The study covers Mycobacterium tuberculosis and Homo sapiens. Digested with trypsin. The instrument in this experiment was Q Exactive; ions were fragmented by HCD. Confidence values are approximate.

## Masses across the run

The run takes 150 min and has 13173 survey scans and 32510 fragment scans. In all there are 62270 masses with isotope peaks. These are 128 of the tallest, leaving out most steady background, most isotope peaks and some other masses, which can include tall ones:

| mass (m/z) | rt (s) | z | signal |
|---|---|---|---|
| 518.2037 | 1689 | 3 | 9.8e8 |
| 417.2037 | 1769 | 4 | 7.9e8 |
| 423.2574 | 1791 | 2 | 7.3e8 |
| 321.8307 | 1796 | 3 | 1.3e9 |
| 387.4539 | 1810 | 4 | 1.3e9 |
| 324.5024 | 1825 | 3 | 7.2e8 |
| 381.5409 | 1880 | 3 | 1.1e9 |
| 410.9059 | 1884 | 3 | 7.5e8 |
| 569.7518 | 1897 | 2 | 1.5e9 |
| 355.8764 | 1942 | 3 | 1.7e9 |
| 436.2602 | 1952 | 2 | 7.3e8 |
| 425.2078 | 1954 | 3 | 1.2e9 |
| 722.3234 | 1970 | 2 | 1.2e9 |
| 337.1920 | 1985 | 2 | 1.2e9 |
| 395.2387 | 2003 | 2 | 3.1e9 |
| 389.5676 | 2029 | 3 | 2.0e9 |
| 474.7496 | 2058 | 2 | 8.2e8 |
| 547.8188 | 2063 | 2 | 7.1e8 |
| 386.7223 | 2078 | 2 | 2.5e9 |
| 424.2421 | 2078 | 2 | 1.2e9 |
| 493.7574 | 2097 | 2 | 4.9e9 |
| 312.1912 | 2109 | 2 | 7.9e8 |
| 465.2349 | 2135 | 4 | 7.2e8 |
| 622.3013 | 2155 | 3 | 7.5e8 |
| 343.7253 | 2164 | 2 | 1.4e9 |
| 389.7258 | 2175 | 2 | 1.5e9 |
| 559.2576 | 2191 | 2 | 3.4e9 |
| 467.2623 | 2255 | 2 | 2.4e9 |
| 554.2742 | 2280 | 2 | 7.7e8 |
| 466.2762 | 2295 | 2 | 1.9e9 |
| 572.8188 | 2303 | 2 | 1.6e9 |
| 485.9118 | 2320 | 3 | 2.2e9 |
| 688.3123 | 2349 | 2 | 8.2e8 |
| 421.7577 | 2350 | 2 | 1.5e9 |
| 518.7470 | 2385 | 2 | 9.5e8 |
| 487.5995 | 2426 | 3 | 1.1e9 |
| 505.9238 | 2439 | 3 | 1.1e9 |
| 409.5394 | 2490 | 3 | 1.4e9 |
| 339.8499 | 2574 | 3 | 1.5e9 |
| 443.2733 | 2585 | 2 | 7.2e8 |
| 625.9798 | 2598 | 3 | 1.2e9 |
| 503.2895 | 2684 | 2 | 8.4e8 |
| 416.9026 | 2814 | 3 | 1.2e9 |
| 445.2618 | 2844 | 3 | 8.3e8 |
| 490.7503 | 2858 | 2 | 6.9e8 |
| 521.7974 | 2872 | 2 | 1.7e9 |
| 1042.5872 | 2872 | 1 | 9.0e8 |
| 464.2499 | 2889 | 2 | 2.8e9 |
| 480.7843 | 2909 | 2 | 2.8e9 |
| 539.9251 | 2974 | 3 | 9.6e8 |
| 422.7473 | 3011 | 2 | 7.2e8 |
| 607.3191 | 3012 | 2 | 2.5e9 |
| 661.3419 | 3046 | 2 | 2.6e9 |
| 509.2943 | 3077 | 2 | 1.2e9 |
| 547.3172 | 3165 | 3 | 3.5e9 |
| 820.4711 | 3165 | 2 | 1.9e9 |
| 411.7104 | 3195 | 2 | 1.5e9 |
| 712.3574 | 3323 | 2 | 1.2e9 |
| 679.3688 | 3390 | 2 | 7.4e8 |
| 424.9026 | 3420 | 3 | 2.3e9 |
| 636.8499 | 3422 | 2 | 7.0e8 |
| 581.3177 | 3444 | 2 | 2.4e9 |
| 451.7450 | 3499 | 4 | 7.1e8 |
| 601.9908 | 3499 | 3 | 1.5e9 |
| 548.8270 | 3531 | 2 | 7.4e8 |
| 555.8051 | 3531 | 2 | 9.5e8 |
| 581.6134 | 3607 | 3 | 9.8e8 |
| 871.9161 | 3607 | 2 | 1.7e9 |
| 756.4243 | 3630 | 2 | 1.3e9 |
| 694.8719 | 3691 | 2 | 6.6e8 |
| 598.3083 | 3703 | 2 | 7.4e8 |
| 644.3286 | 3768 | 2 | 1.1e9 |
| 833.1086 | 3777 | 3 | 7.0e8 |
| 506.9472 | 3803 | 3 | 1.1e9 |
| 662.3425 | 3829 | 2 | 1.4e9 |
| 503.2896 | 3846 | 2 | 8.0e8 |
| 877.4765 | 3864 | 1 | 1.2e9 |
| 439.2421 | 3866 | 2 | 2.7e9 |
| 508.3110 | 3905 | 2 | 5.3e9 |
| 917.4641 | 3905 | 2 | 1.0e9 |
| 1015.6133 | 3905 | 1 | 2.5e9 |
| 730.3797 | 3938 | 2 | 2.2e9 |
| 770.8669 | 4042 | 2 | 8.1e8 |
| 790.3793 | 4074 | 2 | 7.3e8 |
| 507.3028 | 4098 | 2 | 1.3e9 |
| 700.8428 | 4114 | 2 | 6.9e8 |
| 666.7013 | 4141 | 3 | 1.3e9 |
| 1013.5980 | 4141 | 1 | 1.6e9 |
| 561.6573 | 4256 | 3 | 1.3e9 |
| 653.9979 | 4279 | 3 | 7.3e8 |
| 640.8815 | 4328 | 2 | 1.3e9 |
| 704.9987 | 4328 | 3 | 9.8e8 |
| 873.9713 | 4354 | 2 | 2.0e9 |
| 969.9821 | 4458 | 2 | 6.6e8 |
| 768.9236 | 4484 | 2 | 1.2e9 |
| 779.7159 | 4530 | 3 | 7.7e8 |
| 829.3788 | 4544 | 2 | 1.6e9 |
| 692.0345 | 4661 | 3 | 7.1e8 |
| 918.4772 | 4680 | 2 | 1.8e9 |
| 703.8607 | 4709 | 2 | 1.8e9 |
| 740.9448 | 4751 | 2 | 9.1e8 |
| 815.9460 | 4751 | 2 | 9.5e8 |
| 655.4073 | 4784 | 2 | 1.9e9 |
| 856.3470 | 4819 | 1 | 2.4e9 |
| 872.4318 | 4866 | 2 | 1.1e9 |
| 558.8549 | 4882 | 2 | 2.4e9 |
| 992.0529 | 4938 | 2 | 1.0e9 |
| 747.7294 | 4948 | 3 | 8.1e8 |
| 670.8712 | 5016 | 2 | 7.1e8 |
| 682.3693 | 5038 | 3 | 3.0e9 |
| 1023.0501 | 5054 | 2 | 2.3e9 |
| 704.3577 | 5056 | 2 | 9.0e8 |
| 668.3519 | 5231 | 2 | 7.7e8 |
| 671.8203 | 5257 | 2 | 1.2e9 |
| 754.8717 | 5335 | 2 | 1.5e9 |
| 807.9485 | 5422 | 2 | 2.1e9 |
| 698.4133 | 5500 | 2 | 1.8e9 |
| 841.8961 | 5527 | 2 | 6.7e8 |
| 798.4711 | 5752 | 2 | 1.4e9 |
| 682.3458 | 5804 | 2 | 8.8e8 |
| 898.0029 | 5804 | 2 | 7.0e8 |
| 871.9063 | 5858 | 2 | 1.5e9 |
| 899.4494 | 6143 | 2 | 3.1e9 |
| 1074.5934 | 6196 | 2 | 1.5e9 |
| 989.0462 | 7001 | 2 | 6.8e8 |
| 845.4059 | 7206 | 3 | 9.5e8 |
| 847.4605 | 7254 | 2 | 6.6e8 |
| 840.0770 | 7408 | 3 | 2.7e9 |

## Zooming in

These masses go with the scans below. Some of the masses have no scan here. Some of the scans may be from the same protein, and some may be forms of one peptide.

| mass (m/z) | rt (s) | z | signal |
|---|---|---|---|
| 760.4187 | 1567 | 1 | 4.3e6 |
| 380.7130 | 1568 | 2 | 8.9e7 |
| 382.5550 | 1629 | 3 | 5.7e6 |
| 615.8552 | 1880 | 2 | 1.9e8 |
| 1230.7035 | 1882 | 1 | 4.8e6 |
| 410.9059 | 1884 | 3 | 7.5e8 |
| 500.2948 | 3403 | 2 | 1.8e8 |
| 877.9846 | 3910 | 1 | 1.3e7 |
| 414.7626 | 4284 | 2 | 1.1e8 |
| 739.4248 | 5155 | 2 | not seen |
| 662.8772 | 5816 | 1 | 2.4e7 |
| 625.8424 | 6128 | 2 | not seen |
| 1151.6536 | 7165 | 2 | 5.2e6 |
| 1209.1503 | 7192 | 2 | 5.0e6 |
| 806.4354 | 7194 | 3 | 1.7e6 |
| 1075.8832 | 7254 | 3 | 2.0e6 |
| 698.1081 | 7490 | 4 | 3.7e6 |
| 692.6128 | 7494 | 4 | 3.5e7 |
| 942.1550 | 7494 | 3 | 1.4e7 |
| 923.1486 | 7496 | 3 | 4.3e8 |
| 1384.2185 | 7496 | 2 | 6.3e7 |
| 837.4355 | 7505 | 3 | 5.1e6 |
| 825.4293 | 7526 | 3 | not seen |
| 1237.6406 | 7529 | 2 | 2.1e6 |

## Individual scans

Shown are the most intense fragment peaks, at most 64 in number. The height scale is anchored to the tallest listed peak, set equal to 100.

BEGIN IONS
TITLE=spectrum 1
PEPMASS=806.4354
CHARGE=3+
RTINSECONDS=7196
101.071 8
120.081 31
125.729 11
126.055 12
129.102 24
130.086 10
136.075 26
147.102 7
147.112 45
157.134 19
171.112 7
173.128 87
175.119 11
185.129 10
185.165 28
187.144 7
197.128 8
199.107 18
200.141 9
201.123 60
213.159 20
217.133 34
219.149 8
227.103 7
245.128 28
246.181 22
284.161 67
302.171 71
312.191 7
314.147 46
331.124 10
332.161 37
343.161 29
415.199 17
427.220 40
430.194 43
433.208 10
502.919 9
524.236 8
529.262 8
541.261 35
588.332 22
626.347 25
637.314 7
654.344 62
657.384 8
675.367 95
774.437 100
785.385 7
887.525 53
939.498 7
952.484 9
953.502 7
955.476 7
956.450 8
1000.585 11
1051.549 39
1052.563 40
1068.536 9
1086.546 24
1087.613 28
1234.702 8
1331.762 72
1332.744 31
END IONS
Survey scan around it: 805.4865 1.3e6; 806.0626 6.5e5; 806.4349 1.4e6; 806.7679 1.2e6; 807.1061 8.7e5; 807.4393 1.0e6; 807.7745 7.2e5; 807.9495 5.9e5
First choice: SLTMPTLDNIPFSLIVSQDVVK (prob. 99%)
Matched peaks: {"101.071": "imm. Q", "120.081": "imm. F", "129.102": "y1-H2O", "130.086": "y1-NH3", "147.112": "y1", "171.112": "int PT-CO", "173.128": "y3^2", "185.165": "int IV-CO", "199.107": "int PT", "201.123": "b2", "213.159": "int IV", "217.133": "int PF-CO", "245.128": "int PF", "246.181": "y2", "284.161": "b3-H2O", "302.171": "b3", "312.191": "int PTL", "314.147": "int PFS-H2O", "331.124": "int SQD", "332.161": "int PFS", "343.161": "int LDN", "415.199": "b4-H2O", "427.220": "int PTLD", "430.194": "int VSQD", "433.208": "b4", "541.261": "int PTLDN", "588.332": "y5", "654.344": "int PTLDNI", "657.384": "y12-H2O^2", "675.367": "y6", "774.437": "y7", "887.525": "y8", "956.450": "b9-NH3", "1068.536": "b10-H2O", "1086.546": "b10", "1234.702": "y11", "1331.762": "y12"}

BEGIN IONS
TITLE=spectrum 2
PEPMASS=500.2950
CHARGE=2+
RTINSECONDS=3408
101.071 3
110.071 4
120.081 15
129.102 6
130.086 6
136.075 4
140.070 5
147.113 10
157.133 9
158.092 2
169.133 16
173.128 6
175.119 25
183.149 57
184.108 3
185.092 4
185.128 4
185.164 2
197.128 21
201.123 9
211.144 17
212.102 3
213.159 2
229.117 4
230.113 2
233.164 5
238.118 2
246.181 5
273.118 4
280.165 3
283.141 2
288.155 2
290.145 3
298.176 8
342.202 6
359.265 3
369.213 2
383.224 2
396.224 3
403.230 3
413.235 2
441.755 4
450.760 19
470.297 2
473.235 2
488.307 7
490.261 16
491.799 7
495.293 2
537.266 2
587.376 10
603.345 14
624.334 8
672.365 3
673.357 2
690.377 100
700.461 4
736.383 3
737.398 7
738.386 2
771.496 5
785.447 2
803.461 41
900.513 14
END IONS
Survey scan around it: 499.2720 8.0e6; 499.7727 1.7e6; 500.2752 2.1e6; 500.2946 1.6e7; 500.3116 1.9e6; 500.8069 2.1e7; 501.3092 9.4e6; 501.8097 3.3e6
First choice: VPISLSIDR (prob. 99%)
Matched peaks: {"158.092": "y1-NH3", "169.133": "a2", "173.128": "int IS-CO", "175.119": "y1", "183.149": "int PI-CO", "197.128": "b2", "201.123": "int IS", "211.144": "int PI", "229.117": "int ID", "273.118": "y2-NH3", "280.165": "int PIS-H2O", "288.155": "int SLS", "290.145": "y2", "298.176": "int PIS", "403.230": "y3", "441.755": "y8-H2O^2", "450.760": "y8^2", "473.235": "y4-NH3", "490.261": "y4", "603.345": "y5", "672.365": "y6-H2O", "673.357": "y6-NH3", "690.377": "y6", "785.447": "y7-H2O", "803.461": "y7", "900.513": "y8"}

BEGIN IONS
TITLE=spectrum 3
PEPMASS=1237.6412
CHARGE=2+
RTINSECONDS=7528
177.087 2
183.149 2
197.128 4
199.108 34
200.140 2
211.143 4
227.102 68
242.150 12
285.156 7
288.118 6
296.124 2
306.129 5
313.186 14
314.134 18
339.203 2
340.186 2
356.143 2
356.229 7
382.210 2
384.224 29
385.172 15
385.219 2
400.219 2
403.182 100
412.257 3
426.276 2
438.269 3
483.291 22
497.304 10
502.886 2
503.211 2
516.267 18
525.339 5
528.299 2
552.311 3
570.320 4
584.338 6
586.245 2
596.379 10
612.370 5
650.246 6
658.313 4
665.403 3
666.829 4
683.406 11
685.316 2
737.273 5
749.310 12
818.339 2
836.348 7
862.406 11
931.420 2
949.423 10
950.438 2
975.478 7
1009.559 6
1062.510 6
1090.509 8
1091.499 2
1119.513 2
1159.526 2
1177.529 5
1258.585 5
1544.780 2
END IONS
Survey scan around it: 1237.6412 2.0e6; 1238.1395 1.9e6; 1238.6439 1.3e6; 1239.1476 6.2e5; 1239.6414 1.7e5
First choice: AAVAAVLSPEEFM[+15.9949]VLLDSVLPESA (prob. 90%)
Matched peaks: {"177.087": "y2", "183.149": "int LP-CO", "199.108": "int PE-CO", "211.143": "int LP", "227.102": "int PE", "242.150": "b3", "288.118": "y3-H2O", "296.124": "int SPE-H2O", "306.129": "y3", "313.186": "b4", "314.134": "int SPE", "340.186": "int LPE", "356.143": "int PEE", "356.229": "a5", "384.224": "b5", "385.172": "y4-H2O", "403.182": "y4", "483.291": "b6", "503.211": "int PEEF", "516.267": "y5", "596.379": "b7", "650.246": "int PEEFM[+15.9949]", "665.403": "b8-H2O", "683.406": "b8"}

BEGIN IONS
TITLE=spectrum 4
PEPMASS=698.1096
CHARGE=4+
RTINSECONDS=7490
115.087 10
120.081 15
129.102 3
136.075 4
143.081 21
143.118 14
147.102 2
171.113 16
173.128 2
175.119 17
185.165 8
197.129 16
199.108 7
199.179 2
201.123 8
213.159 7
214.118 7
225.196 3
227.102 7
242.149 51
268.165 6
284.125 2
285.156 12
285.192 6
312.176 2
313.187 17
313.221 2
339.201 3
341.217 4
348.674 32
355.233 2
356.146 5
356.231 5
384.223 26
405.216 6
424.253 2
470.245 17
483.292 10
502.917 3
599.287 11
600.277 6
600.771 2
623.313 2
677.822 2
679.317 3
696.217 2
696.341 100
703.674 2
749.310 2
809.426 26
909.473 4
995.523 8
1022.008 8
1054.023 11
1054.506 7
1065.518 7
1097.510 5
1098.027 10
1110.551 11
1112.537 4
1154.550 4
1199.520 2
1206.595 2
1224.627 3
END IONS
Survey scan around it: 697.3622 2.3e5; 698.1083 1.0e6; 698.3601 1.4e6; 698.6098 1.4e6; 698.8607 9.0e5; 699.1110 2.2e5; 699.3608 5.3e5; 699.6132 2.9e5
Compared with scan 3, this peptide measures about 315.14 Da heavier. Recurring here: that scan's b3, b4, b5 and b6.
First choice: AAVAAVLSPEEFM[+15.9949]VLLDSVLPESAHR and a sodium ion in place of a proton (+21.982 Da), position not fixed by the fragments (prob. 90%)
Matched peaks: {"115.087": "a2", "120.081": "imm. F", "143.081": "b2", "143.118": "int AV-CO", "171.113": "int AV", "173.128": "int LS-CO", "175.119": "y1", "185.165": "int VL-CO", "199.108": "int PE-CO", "201.123": "int LS", "213.159": "int VL", "227.102": "int PE", "242.149": "b3", "285.192": "a4", "312.176": "y2", "313.187": "b4", "341.217": "int VAAV", "348.674": "y6^2", "355.233": "int AAVL", "356.231": "a5", "384.223": "b5", "405.216": "y7^2", "470.245": "y4", "483.292": "b6", "599.287": "y5", "679.317": "y6-NH3", "696.341": "y6", "809.426": "y7", "995.523": "y9", "1110.551": "y10"}

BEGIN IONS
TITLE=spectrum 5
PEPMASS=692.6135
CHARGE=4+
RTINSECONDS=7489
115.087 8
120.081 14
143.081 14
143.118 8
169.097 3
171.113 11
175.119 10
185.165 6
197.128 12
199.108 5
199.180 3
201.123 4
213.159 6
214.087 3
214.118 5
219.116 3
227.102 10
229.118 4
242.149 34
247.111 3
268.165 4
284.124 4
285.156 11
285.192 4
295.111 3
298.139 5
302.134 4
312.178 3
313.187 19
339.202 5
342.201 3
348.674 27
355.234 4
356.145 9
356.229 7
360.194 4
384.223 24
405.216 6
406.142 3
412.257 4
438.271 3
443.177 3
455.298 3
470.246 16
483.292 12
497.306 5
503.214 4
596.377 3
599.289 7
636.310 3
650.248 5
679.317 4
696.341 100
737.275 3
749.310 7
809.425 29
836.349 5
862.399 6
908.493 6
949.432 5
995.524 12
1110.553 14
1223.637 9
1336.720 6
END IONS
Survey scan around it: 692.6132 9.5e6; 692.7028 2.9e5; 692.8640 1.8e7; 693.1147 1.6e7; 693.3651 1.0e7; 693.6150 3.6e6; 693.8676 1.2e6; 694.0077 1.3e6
Against scan 4, the neutral mass is about 21.98 Da lighter. The peaks in common include scan 4's y4, y5, y6, y6^2, y7, y7^2, y9 and y10.
First choice: AAVAAVLSPEEFM[+15.9949]VLLDSVLPESAHR (prob. 99%)
Matched peaks: {"115.087": "a2", "120.081": "imm. F", "143.081": "b2", "143.118": "int AV-CO", "171.113": "int AV", "175.119": "y1", "185.165": "int VL-CO", "199.108": "int PE-CO", "201.123": "int LS", "213.159": "int VL", "219.116": "int M[+15.9949]V-CO", "227.102": "int PE", "229.118": "int LD", "242.149": "b3", "247.111": "int M[+15.9949]V", "284.124": "int DSV-H2O", "285.192": "a4", "295.111": "int FM[+15.9949]", "302.134": "int DSV", "312.178": "y2", "313.187": "b4", "342.201": "int LLD", "348.674": "y6^2", "355.234": "int AAVL", "356.145": "int PEE", "356.229": "a5", "360.194": "int M[+15.9949]VL", "384.223": "b5", "405.216": "y7^2", "443.177": "int SPEE", "455.298": "a6", "470.246": "y4", "483.292": "b6", "503.214": "int PEEF", "596.377": "b7", "599.289": "y5", "650.248": "int PEEFM[+15.9949]", "679.317": "y6-NH3", "696.341": "y6", "809.425": "y7", "908.493": "y8", "995.524": "y9", "1110.553": "y10", "1223.637": "y11", "1336.720": "y12"}

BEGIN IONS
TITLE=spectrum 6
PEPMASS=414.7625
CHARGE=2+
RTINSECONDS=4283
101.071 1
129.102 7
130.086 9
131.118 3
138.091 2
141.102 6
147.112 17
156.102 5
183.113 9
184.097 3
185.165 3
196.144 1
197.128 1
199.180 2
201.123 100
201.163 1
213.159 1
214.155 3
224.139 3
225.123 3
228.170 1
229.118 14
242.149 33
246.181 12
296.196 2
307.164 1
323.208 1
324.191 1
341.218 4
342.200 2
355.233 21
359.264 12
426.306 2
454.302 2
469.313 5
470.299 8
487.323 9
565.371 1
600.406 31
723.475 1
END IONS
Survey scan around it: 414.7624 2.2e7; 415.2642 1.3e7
First choice: DLLQLVK (prob. 95%)
Matched peaks: {"101.071": "imm. Q", "129.102": "y1-H2O", "130.086": "y1-NH3", "147.112": "y1", "185.165": "int LV-CO", "201.123": "a2", "213.159": "int LV", "214.155": "int LQ-CO", "228.170": "y2-H2O", "229.118": "b2", "242.149": "int LQ", "246.181": "y2", "324.191": "b3-H2O", "341.218": "int QLV", "342.200": "b3", "355.233": "int LLQ", "359.264": "y3", "454.302": "int LQLV", "469.313": "y4-H2O", "470.299": "y4-NH3", "487.323": "y4", "600.406": "y5"}

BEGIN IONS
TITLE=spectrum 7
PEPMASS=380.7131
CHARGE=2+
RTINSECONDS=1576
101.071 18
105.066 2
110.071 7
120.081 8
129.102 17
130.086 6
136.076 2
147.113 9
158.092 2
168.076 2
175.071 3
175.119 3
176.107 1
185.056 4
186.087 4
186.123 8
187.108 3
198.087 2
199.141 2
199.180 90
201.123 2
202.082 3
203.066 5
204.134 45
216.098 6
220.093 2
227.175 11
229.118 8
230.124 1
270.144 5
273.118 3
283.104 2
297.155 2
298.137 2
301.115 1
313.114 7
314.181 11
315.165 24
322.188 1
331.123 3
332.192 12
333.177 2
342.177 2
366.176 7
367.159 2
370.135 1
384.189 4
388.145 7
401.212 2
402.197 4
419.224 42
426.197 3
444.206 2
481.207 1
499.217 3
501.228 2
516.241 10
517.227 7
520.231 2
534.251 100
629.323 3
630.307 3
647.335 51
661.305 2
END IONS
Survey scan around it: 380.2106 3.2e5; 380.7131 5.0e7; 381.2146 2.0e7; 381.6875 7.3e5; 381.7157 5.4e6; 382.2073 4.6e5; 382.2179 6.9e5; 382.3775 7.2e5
First choice: LLDSQGK (prob. 99%)
Matched peaks: {"101.071": "imm. Q", "129.102": "y1-H2O", "130.086": "y1-NH3", "147.113": "y1", "158.092": "int QG-CO", "175.071": "int DS-CO", "185.056": "int DS-H2O", "186.087": "int QG", "186.123": "y2-H2O", "187.108": "y2-NH3", "198.087": "int SQ-H2O", "199.180": "a2", "201.123": "int LD-CO", "203.066": "int DS", "204.134": "y2", "216.098": "int SQ", "227.175": "b2", "229.118": "int LD", "273.118": "int SQG", "313.114": "int DSQ-H2O", "314.181": "y3-H2O", "315.165": "y3-NH3", "331.123": "int DSQ", "332.192": "y3", "388.145": "int DSQG", "401.212": "y4-H2O", "402.197": "y4-NH3", "419.224": "y4", "444.206": "int LDSQ", "516.241": "y5-H2O", "517.227": "y5-NH3", "534.251": "y5", "629.323": "y6-H2O", "630.307": "y6-NH3", "647.335": "y6"}

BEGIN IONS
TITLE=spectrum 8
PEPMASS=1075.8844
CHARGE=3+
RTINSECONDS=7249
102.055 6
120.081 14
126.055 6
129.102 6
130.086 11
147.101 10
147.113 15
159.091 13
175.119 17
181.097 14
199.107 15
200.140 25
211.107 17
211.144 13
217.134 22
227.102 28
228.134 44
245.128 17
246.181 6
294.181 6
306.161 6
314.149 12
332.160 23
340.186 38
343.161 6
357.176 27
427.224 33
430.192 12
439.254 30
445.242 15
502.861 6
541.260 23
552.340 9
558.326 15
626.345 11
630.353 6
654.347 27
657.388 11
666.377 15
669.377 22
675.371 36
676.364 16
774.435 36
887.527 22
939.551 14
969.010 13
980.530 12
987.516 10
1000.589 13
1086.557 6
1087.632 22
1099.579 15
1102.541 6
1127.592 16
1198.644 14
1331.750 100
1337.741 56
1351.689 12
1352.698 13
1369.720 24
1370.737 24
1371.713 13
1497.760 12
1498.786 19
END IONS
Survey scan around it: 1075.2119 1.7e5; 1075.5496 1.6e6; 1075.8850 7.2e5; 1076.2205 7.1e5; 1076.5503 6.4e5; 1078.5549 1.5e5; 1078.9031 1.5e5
First choice: WFNNSAASLTM[+15.9949]PTLDNIPFSLIVSQDVVK with an M+2 precursor (prob. 80%); else W[+15.9949]FNNSAASLTMPTLDNIPFSLIVSQDVVK with an M+2 precursor (prob. 5%); else something else (prob. 15%)
Matched peaks, assuming the first: {"120.081": "imm. F", "129.102": "y1-H2O", "130.086": "y1-NH3", "147.113": "y1", "159.091": "imm. W", "246.181": "y2", "306.161": "a2", "314.149": "int PFS-H2O", "332.160": "int PFS", "343.161": "int LDN", "430.192": "b3-H2O", "445.242": "int IPFS", "541.260": "int PTLDN", "558.326": "int PFSLI", "654.347": "int PTLDNI", "657.388": "y12-H2O^2", "666.377": "y12^2", "675.371": "y6", "774.435": "y7", "887.527": "y8", "1000.589": "y9", "1087.632": "y10", "1331.750": "y12"}

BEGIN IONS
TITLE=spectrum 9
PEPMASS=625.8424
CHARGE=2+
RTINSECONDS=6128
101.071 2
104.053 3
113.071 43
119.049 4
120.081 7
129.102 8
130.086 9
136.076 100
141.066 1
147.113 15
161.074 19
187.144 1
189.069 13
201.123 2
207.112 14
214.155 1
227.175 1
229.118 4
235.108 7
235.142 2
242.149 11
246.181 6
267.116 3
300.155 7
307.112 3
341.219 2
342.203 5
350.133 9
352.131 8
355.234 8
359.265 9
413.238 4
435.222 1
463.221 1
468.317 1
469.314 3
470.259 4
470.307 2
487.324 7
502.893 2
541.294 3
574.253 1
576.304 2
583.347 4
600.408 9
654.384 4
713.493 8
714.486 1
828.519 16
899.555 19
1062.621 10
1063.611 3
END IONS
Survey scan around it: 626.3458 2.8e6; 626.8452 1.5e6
Against scan 6, this peptide measures about 422.16 Da heavier. Shared peaks include scan 6's y1, y2, y3, y4 and y5.
First choice: GMYADLLQLVK (prob. 99%)
Matched peaks: {"101.071": "imm. Q", "104.053": "imm. M", "129.102": "y1-H2O", "130.086": "y1-NH3", "136.076": "imm. Y", "147.113": "y1", "161.074": "a2", "189.069": "b2", "201.123": "int DL-CO", "207.112": "int YA-CO", "214.155": "int LQ-CO", "227.175": "int LL", "229.118": "int DL", "235.108": "int YA", "242.149": "int LQ", "246.181": "y2", "300.155": "int ADL", "341.219": "int QLV", "342.203": "int DLL", "350.133": "int YAD", "352.131": "b3", "355.234": "int LLQ", "359.265": "y3", "413.238": "int ADLL", "463.221": "int YADL", "468.317": "int LLQL", "469.314": "y4-H2O", "470.259": "int DLLQ", "487.324": "y4", "600.408": "y5", "713.493": "y6", "828.519": "y7", "899.555": "y8", "1062.621": "y9"}

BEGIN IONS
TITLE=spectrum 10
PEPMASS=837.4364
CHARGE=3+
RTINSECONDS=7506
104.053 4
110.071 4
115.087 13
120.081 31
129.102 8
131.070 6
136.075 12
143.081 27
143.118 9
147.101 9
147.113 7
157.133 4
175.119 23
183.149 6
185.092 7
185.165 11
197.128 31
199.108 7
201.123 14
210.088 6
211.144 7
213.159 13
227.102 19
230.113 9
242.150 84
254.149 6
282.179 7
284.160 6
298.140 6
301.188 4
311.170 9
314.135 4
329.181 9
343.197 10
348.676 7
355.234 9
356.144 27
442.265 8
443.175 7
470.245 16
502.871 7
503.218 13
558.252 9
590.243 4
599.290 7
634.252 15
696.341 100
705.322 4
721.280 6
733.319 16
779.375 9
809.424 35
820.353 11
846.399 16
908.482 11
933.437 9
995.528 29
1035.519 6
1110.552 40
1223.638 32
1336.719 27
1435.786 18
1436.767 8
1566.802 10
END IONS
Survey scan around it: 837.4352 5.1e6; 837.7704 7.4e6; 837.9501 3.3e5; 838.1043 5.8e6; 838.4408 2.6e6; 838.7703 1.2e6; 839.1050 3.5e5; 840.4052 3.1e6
Relative to scan 5, the neutral mass is about 257.14 Da lighter. Shared peaks include scan 5's y5, y6, y6^2, y7, y9, y10, y11 and y12.
First choice: AAVLSPEEFMVLLDSVLPESAHR (prob. 99%)
Matched peaks: {"104.053": "imm. M", "110.071": "imm. H", "115.087": "a2", "120.081": "imm. F", "143.081": "b2", "175.119": "y1", "183.149": "int LP-CO", "185.092": "int SP", "185.165": "int VL-CO", "199.108": "int PE-CO", "201.123": "int LS", "211.144": "int LP", "213.159": "int VL", "227.102": "int PE", "242.150": "b3", "314.135": "int SPE", "348.676": "y6^2", "355.234": "b4", "356.144": "int PEE", "442.265": "b5", "443.175": "int SPEE", "470.245": "y4", "599.290": "y5", "634.252": "int PEEFM", "696.341": "y6", "733.319": "int PEEFMV", "809.424": "y7", "995.528": "y9", "1110.552": "y10", "1223.638": "y11", "1336.719": "y12", "1435.786": "y13"}

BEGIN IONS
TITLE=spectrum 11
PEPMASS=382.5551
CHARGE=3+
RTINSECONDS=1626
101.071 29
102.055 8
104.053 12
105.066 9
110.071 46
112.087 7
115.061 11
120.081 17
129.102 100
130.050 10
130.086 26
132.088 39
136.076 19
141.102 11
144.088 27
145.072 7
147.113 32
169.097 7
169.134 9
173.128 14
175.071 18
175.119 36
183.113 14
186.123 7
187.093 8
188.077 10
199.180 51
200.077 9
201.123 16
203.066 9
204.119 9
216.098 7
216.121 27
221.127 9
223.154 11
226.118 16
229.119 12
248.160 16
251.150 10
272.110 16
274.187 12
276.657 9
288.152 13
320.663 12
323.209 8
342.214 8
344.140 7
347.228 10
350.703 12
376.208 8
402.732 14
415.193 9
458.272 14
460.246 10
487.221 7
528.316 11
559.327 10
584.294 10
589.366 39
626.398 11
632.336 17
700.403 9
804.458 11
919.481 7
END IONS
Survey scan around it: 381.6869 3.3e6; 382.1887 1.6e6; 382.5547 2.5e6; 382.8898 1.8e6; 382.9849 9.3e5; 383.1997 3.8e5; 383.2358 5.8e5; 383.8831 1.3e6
Compared with scan 7, this peptide measures about 385.23 Da heavier. The peaks in common include scan 7's y1. Moved by the same mass: that scan's y2 to 589.366 (y5 here), y4 to 804.458 (y7 here), y5 to 919.481 (y8 here).
First choice: LLDSQGK[+57.0215]VTK (prob. 75%); else something else (prob. 25%)
Matched peaks: {"101.071": "imm. Q", "129.102": "y1-H2O", "130.086": "y1-NH3", "147.113": "y1", "199.180": "a2", "248.160": "y2", "342.214": "int GK[+57.0215]V", "347.228": "y3", "350.703": "y6-NH3^2", "402.732": "y7^2", "460.246": "y8^2", "589.366": "y5", "700.403": "y6-NH3", "804.458": "y7", "919.481": "y8"}

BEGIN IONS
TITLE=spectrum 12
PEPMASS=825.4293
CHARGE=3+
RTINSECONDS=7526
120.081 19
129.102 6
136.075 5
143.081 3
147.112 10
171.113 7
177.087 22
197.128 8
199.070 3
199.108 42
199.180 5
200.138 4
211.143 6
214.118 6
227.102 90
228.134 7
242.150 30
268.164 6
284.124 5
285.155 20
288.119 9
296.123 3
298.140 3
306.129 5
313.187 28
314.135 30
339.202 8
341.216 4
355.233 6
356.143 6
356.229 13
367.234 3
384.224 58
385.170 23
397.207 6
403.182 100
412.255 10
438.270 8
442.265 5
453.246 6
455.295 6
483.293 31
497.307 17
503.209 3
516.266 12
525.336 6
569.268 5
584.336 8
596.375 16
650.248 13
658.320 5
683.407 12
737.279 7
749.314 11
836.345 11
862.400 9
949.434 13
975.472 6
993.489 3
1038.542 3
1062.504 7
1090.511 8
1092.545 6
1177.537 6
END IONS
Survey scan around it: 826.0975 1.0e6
Same neutral mass as scan 3, at another charge and at about the same time. Shared peaks include that scan's b5, b6, b7, b8, y2, y3, y4 and y5.
First choice: AAVAAVLSPEEFM[+15.9949]VLLDSVLPESA (prob. 99%)
Matched peaks: {"120.081": "imm. F", "143.081": "b2", "171.113": "int AV", "177.087": "y2", "199.108": "int PE-CO", "211.143": "int LP", "227.102": "int PE", "242.150": "b3", "288.119": "y3-H2O", "296.123": "int SPE-H2O", "306.129": "y3", "313.187": "b4", "314.135": "int SPE", "341.216": "int VAAV", "355.233": "int AAVL", "356.143": "int PEE", "356.229": "a5", "384.224": "b5", "385.170": "y4-H2O", "403.182": "y4", "455.295": "a6", "483.293": "b6", "503.209": "int PEEF", "516.266": "y5", "596.375": "b7", "650.248": "int PEEFM[+15.9949]", "683.407": "b8", "749.314": "int PEEFM[+15.9949]V", "1038.542": "b11"}

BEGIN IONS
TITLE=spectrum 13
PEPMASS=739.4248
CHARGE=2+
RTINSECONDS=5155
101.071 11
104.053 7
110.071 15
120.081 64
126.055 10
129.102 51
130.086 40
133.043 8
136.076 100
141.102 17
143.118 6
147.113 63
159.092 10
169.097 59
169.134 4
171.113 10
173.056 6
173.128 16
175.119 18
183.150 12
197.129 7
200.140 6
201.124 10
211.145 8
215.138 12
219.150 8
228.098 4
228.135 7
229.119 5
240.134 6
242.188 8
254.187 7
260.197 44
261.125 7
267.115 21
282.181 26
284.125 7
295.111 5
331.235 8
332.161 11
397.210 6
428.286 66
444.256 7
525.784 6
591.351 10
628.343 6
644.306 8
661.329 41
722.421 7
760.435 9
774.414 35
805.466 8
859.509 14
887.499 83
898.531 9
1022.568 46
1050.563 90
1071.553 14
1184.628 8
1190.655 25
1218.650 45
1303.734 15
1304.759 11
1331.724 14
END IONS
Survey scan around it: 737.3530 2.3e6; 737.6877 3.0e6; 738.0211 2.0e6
First choice: RLEFDLLYPAIK (prob. 99%)
Matched peaks: {"120.081": "imm. F", "129.102": "y1-H2O", "130.086": "y1-NH3", "136.076": "imm. Y", "141.102": "int PA-CO", "147.113": "y1", "169.097": "int PA", "201.124": "int DL-CO", "229.119": "int DL", "242.188": "y2-H2O", "260.197": "y2", "261.125": "int YP", "282.181": "int PAI", "331.235": "y3", "332.161": "int YPA", "428.286": "y4", "444.256": "b7^2", "525.784": "b8^2", "591.351": "y5", "644.306": "b5-NH3", "661.329": "b5", "774.414": "b6", "859.509": "a7", "887.499": "b7", "1022.568": "a8", "1050.563": "b8", "1190.655": "y10-H2O", "1218.650": "b10", "1303.734": "y11-H2O", "1331.724": "b11"}

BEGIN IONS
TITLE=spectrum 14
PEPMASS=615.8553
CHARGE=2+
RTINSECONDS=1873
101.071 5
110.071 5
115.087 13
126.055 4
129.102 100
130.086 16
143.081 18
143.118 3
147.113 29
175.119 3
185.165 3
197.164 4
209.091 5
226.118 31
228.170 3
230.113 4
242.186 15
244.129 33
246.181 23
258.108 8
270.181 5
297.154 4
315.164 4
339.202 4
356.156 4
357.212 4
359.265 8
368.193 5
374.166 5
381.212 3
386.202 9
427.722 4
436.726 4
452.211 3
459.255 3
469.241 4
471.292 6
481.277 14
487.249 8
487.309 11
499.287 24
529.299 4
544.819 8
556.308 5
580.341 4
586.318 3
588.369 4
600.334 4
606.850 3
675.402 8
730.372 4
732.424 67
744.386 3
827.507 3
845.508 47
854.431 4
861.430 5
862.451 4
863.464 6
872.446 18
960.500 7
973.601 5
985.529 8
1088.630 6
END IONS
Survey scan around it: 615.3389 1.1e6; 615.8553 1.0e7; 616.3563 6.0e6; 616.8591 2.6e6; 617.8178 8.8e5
First choice: AADKLGSTQIVK (prob. 99%)
Matched peaks: {"101.071": "imm. Q", "115.087": "a2", "129.102": "y1-H2O", "130.086": "y1-NH3", "143.081": "b2", "147.113": "y1", "228.170": "y2-H2O", "230.113": "a3", "242.186": "int KL", "244.129": "int DK", "246.181": "y2", "258.108": "b3", "315.164": "int ADK", "357.212": "int DKL", "359.265": "y3", "368.193": "b4-H2O", "374.166": "int GSTQ", "386.202": "b4", "427.722": "b9-H2O^2", "436.726": "b9^2", "471.292": "a5", "481.277": "b5-H2O", "487.309": "y9^2", "499.287": "b5", "544.819": "y10^2", "556.308": "b6", "580.341": "y11^2", "588.369": "y5", "606.850": "p-H2O^2", "675.402": "y6", "732.424": "y7", "744.386": "b8", "845.508": "y8", "854.431": "b9-H2O", "872.446": "b9", "973.601": "y9", "985.529": "b10", "1088.630": "y10"}

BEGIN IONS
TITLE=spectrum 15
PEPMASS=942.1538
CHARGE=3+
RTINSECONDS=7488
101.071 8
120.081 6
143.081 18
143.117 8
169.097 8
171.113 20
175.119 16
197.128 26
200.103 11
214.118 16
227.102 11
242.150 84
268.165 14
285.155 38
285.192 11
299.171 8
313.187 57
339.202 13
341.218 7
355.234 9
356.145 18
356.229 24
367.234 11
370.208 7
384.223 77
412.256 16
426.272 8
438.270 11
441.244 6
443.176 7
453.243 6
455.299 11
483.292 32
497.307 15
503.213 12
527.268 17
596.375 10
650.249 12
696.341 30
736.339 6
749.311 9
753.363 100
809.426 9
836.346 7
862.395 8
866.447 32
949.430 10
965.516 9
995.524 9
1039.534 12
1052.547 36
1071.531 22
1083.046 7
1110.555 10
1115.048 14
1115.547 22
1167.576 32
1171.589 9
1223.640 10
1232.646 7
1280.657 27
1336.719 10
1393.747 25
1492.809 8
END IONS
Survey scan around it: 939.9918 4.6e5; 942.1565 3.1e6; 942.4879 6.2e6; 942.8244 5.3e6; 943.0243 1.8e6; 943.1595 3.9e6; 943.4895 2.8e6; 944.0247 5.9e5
Compared with scan 5, this peptide measures about 57.01 Da heavier. Recurring here: scan 5's b2, b3, b4, b5, b6, b7 and y1. Moved by the same mass: that scan's y4 to 527.268, y6 to 753.363, y7 to 866.447, y8 to 965.516, y9 to 1052.547.
First choice: AAVAAVLSPEEFM[+15.9949]VLLDSVLPESAH[+57.0215]R (prob. 70%); else something else (prob. 30%)
Matched peaks: {"120.081": "imm. F", "143.081": "b2", "143.117": "int AV-CO", "171.113": "int AV", "175.119": "y1", "227.102": "int PE", "242.150": "b3", "285.192": "a4", "313.187": "b4", "341.218": "int VAAV", "355.234": "int AAVL", "356.145": "int PEE", "356.229": "a5", "384.223": "b5", "443.176": "int SPEE", "455.299": "a6", "483.292": "b6", "503.213": "int PEEF", "527.268": "y4", "596.375": "b7", "650.249": "int PEEFM[+15.9949]", "736.339": "y6-NH3", "749.311": "int PEEFM[+15.9949]V", "753.363": "y6", "866.447": "y7", "965.516": "y8", "1039.534": "y18-CH4SO^2", "1052.547": "y9", "1071.531": "y18^2", "1083.046": "y19-CH4SO^2", "1115.048": "y19^2", "1115.547": "y19^2+i", "1167.576": "y10", "1171.589": "y20^2", "1280.657": "y11", "1393.747": "y12", "1492.809": "y13"}

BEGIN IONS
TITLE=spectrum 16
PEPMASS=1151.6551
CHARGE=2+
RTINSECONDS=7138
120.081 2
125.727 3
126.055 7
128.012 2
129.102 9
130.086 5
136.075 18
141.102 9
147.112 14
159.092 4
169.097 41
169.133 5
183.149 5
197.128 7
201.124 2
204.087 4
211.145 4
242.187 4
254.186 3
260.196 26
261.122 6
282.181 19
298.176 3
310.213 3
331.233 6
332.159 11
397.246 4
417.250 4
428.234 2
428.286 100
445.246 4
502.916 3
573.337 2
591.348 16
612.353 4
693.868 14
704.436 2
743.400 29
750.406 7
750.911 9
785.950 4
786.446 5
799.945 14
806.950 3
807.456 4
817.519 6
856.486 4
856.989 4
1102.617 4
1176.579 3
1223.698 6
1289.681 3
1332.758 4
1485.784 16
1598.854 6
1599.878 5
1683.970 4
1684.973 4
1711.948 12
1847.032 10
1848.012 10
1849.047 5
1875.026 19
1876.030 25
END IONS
Relative to scan 13, the neutral mass is about 824.46 Da heavier. The peaks in common include that scan's y1, y2, y3, y4 and y5. Shifted by that mass, divided by the ion's charge: scan 13's b5 to 1485.784 (b13 here), b6 to 1598.854 (b14 here), b7 to 1711.948 (b15 here), b7^2 to 856.486 (b15^2 here), b8 to 1875.026 (b16 here).
First choice: VPISLSIDRLEFDLLYPAIK (prob. 99%)
Matched peaks: {"120.081": "imm. F", "129.102": "y1-H2O", "130.086": "y1-NH3", "136.075": "imm. Y", "141.102": "int PA-CO", "147.112": "y1", "169.097": "int PA", "169.133": "a2", "183.149": "int PI-CO", "197.128": "b2", "201.124": "int IS", "211.145": "int PI", "242.187": "y2-H2O", "260.196": "y2", "261.122": "int YP", "282.181": "int PAI", "298.176": "int PIS", "310.213": "b3", "331.233": "y3", "332.159": "int YPA", "397.246": "b4", "428.286": "y4", "445.246": "int LYPA", "591.348": "y5", "612.353": "b11^2", "704.436": "y6", "743.400": "b13^2", "799.945": "b14^2", "807.456": "b8-H2O", "817.519": "y7", "856.486": "b15^2", "856.989": "b15^2+i", "1223.698": "b11", "1485.784": "b13", "1598.854": "b14", "1683.970": "a15", "1684.973": "a15+i", "1711.948": "b15", "1847.032": "a16", "1875.026": "b16", "1876.030": "b16+i"}

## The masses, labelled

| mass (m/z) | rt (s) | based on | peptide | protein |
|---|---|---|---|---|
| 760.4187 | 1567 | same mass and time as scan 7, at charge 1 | LLDSQGK | BPIFB1 (or a close relative) |
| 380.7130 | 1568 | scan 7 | LLDSQGK | BPIFB1 (or a close relative) |
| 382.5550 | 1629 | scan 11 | LLDSQGK[+57.0215]VTK (uncertain) | BPIFB1, if the peptide is right |
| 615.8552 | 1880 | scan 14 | AADKLGSTQIVK | BPIFB1 |
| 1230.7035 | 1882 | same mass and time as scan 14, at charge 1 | AADKLGSTQIVK | BPIFB1 |
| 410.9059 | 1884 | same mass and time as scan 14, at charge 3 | AADKLGSTQIVK | BPIFB1 |
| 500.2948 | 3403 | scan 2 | VPISLSIDR | BPIFB1 |
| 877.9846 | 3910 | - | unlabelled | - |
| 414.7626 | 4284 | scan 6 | DLLQLVK | BPIFB1 (or a close relative) |
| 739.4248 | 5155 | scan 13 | RLEFDLLYPAIK | BPIFB1 |
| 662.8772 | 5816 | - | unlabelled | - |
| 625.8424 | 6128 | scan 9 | GMYADLLQLVK | BPIFB1 |
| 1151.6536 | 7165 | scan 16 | VPISLSIDRLEFDLLYPAIK | BPIFB1 |
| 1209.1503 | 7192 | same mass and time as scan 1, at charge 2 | SLTMPTLDNIPFSLIVSQDVVK | BPIFB1 |
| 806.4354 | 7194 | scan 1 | SLTMPTLDNIPFSLIVSQDVVK | BPIFB1 |
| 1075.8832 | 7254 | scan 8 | WFNNSAASLTM[+15.9949]PTLDNIPFSLIVSQDVVK with an M+2 precursor (site uncertain) | BPIFB1 |
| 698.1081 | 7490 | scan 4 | AAVAAVLSPEEFM[+15.9949]VLLDSVLPESAHR, carrying a sodium ion in place of a proton (+21.982 Da) at an undetermined site | BPIFB1 |
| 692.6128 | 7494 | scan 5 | AAVAAVLSPEEFM[+15.9949]VLLDSVLPESAHR | BPIFB1 |
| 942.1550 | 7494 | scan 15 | AAVAAVLSPEEFM[+15.9949]VLLDSVLPESAH[+57.0215]R (uncertain) | BPIFB1, if the peptide is right |
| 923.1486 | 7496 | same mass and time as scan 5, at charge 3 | AAVAAVLSPEEFM[+15.9949]VLLDSVLPESAHR | BPIFB1 |
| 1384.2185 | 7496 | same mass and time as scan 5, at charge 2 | AAVAAVLSPEEFM[+15.9949]VLLDSVLPESAHR | BPIFB1 |
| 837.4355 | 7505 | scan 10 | AAVLSPEEFMVLLDSVLPESAHR | BPIFB1 |
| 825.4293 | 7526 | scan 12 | AAVAAVLSPEEFM[+15.9949]VLLDSVLPESA | BPIFB1 |
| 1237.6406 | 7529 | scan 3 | AAVAAVLSPEEFM[+15.9949]VLLDSVLPESA | BPIFB1 |

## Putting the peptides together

- Scans 1, 2, 3, 4, 5, 6, 7, 8, 9, 10, 12, 13, 14 and 16: 12 peptides of BPI fold-containing family B member 1 (BPIFB1, Q8TDL5). These scans cover residues 210-240, 252-258, 262-316 and 328-339 of its 484 residues. 2 of the peptides could also come from a close relative. Scans 11 and 15 may belong here too.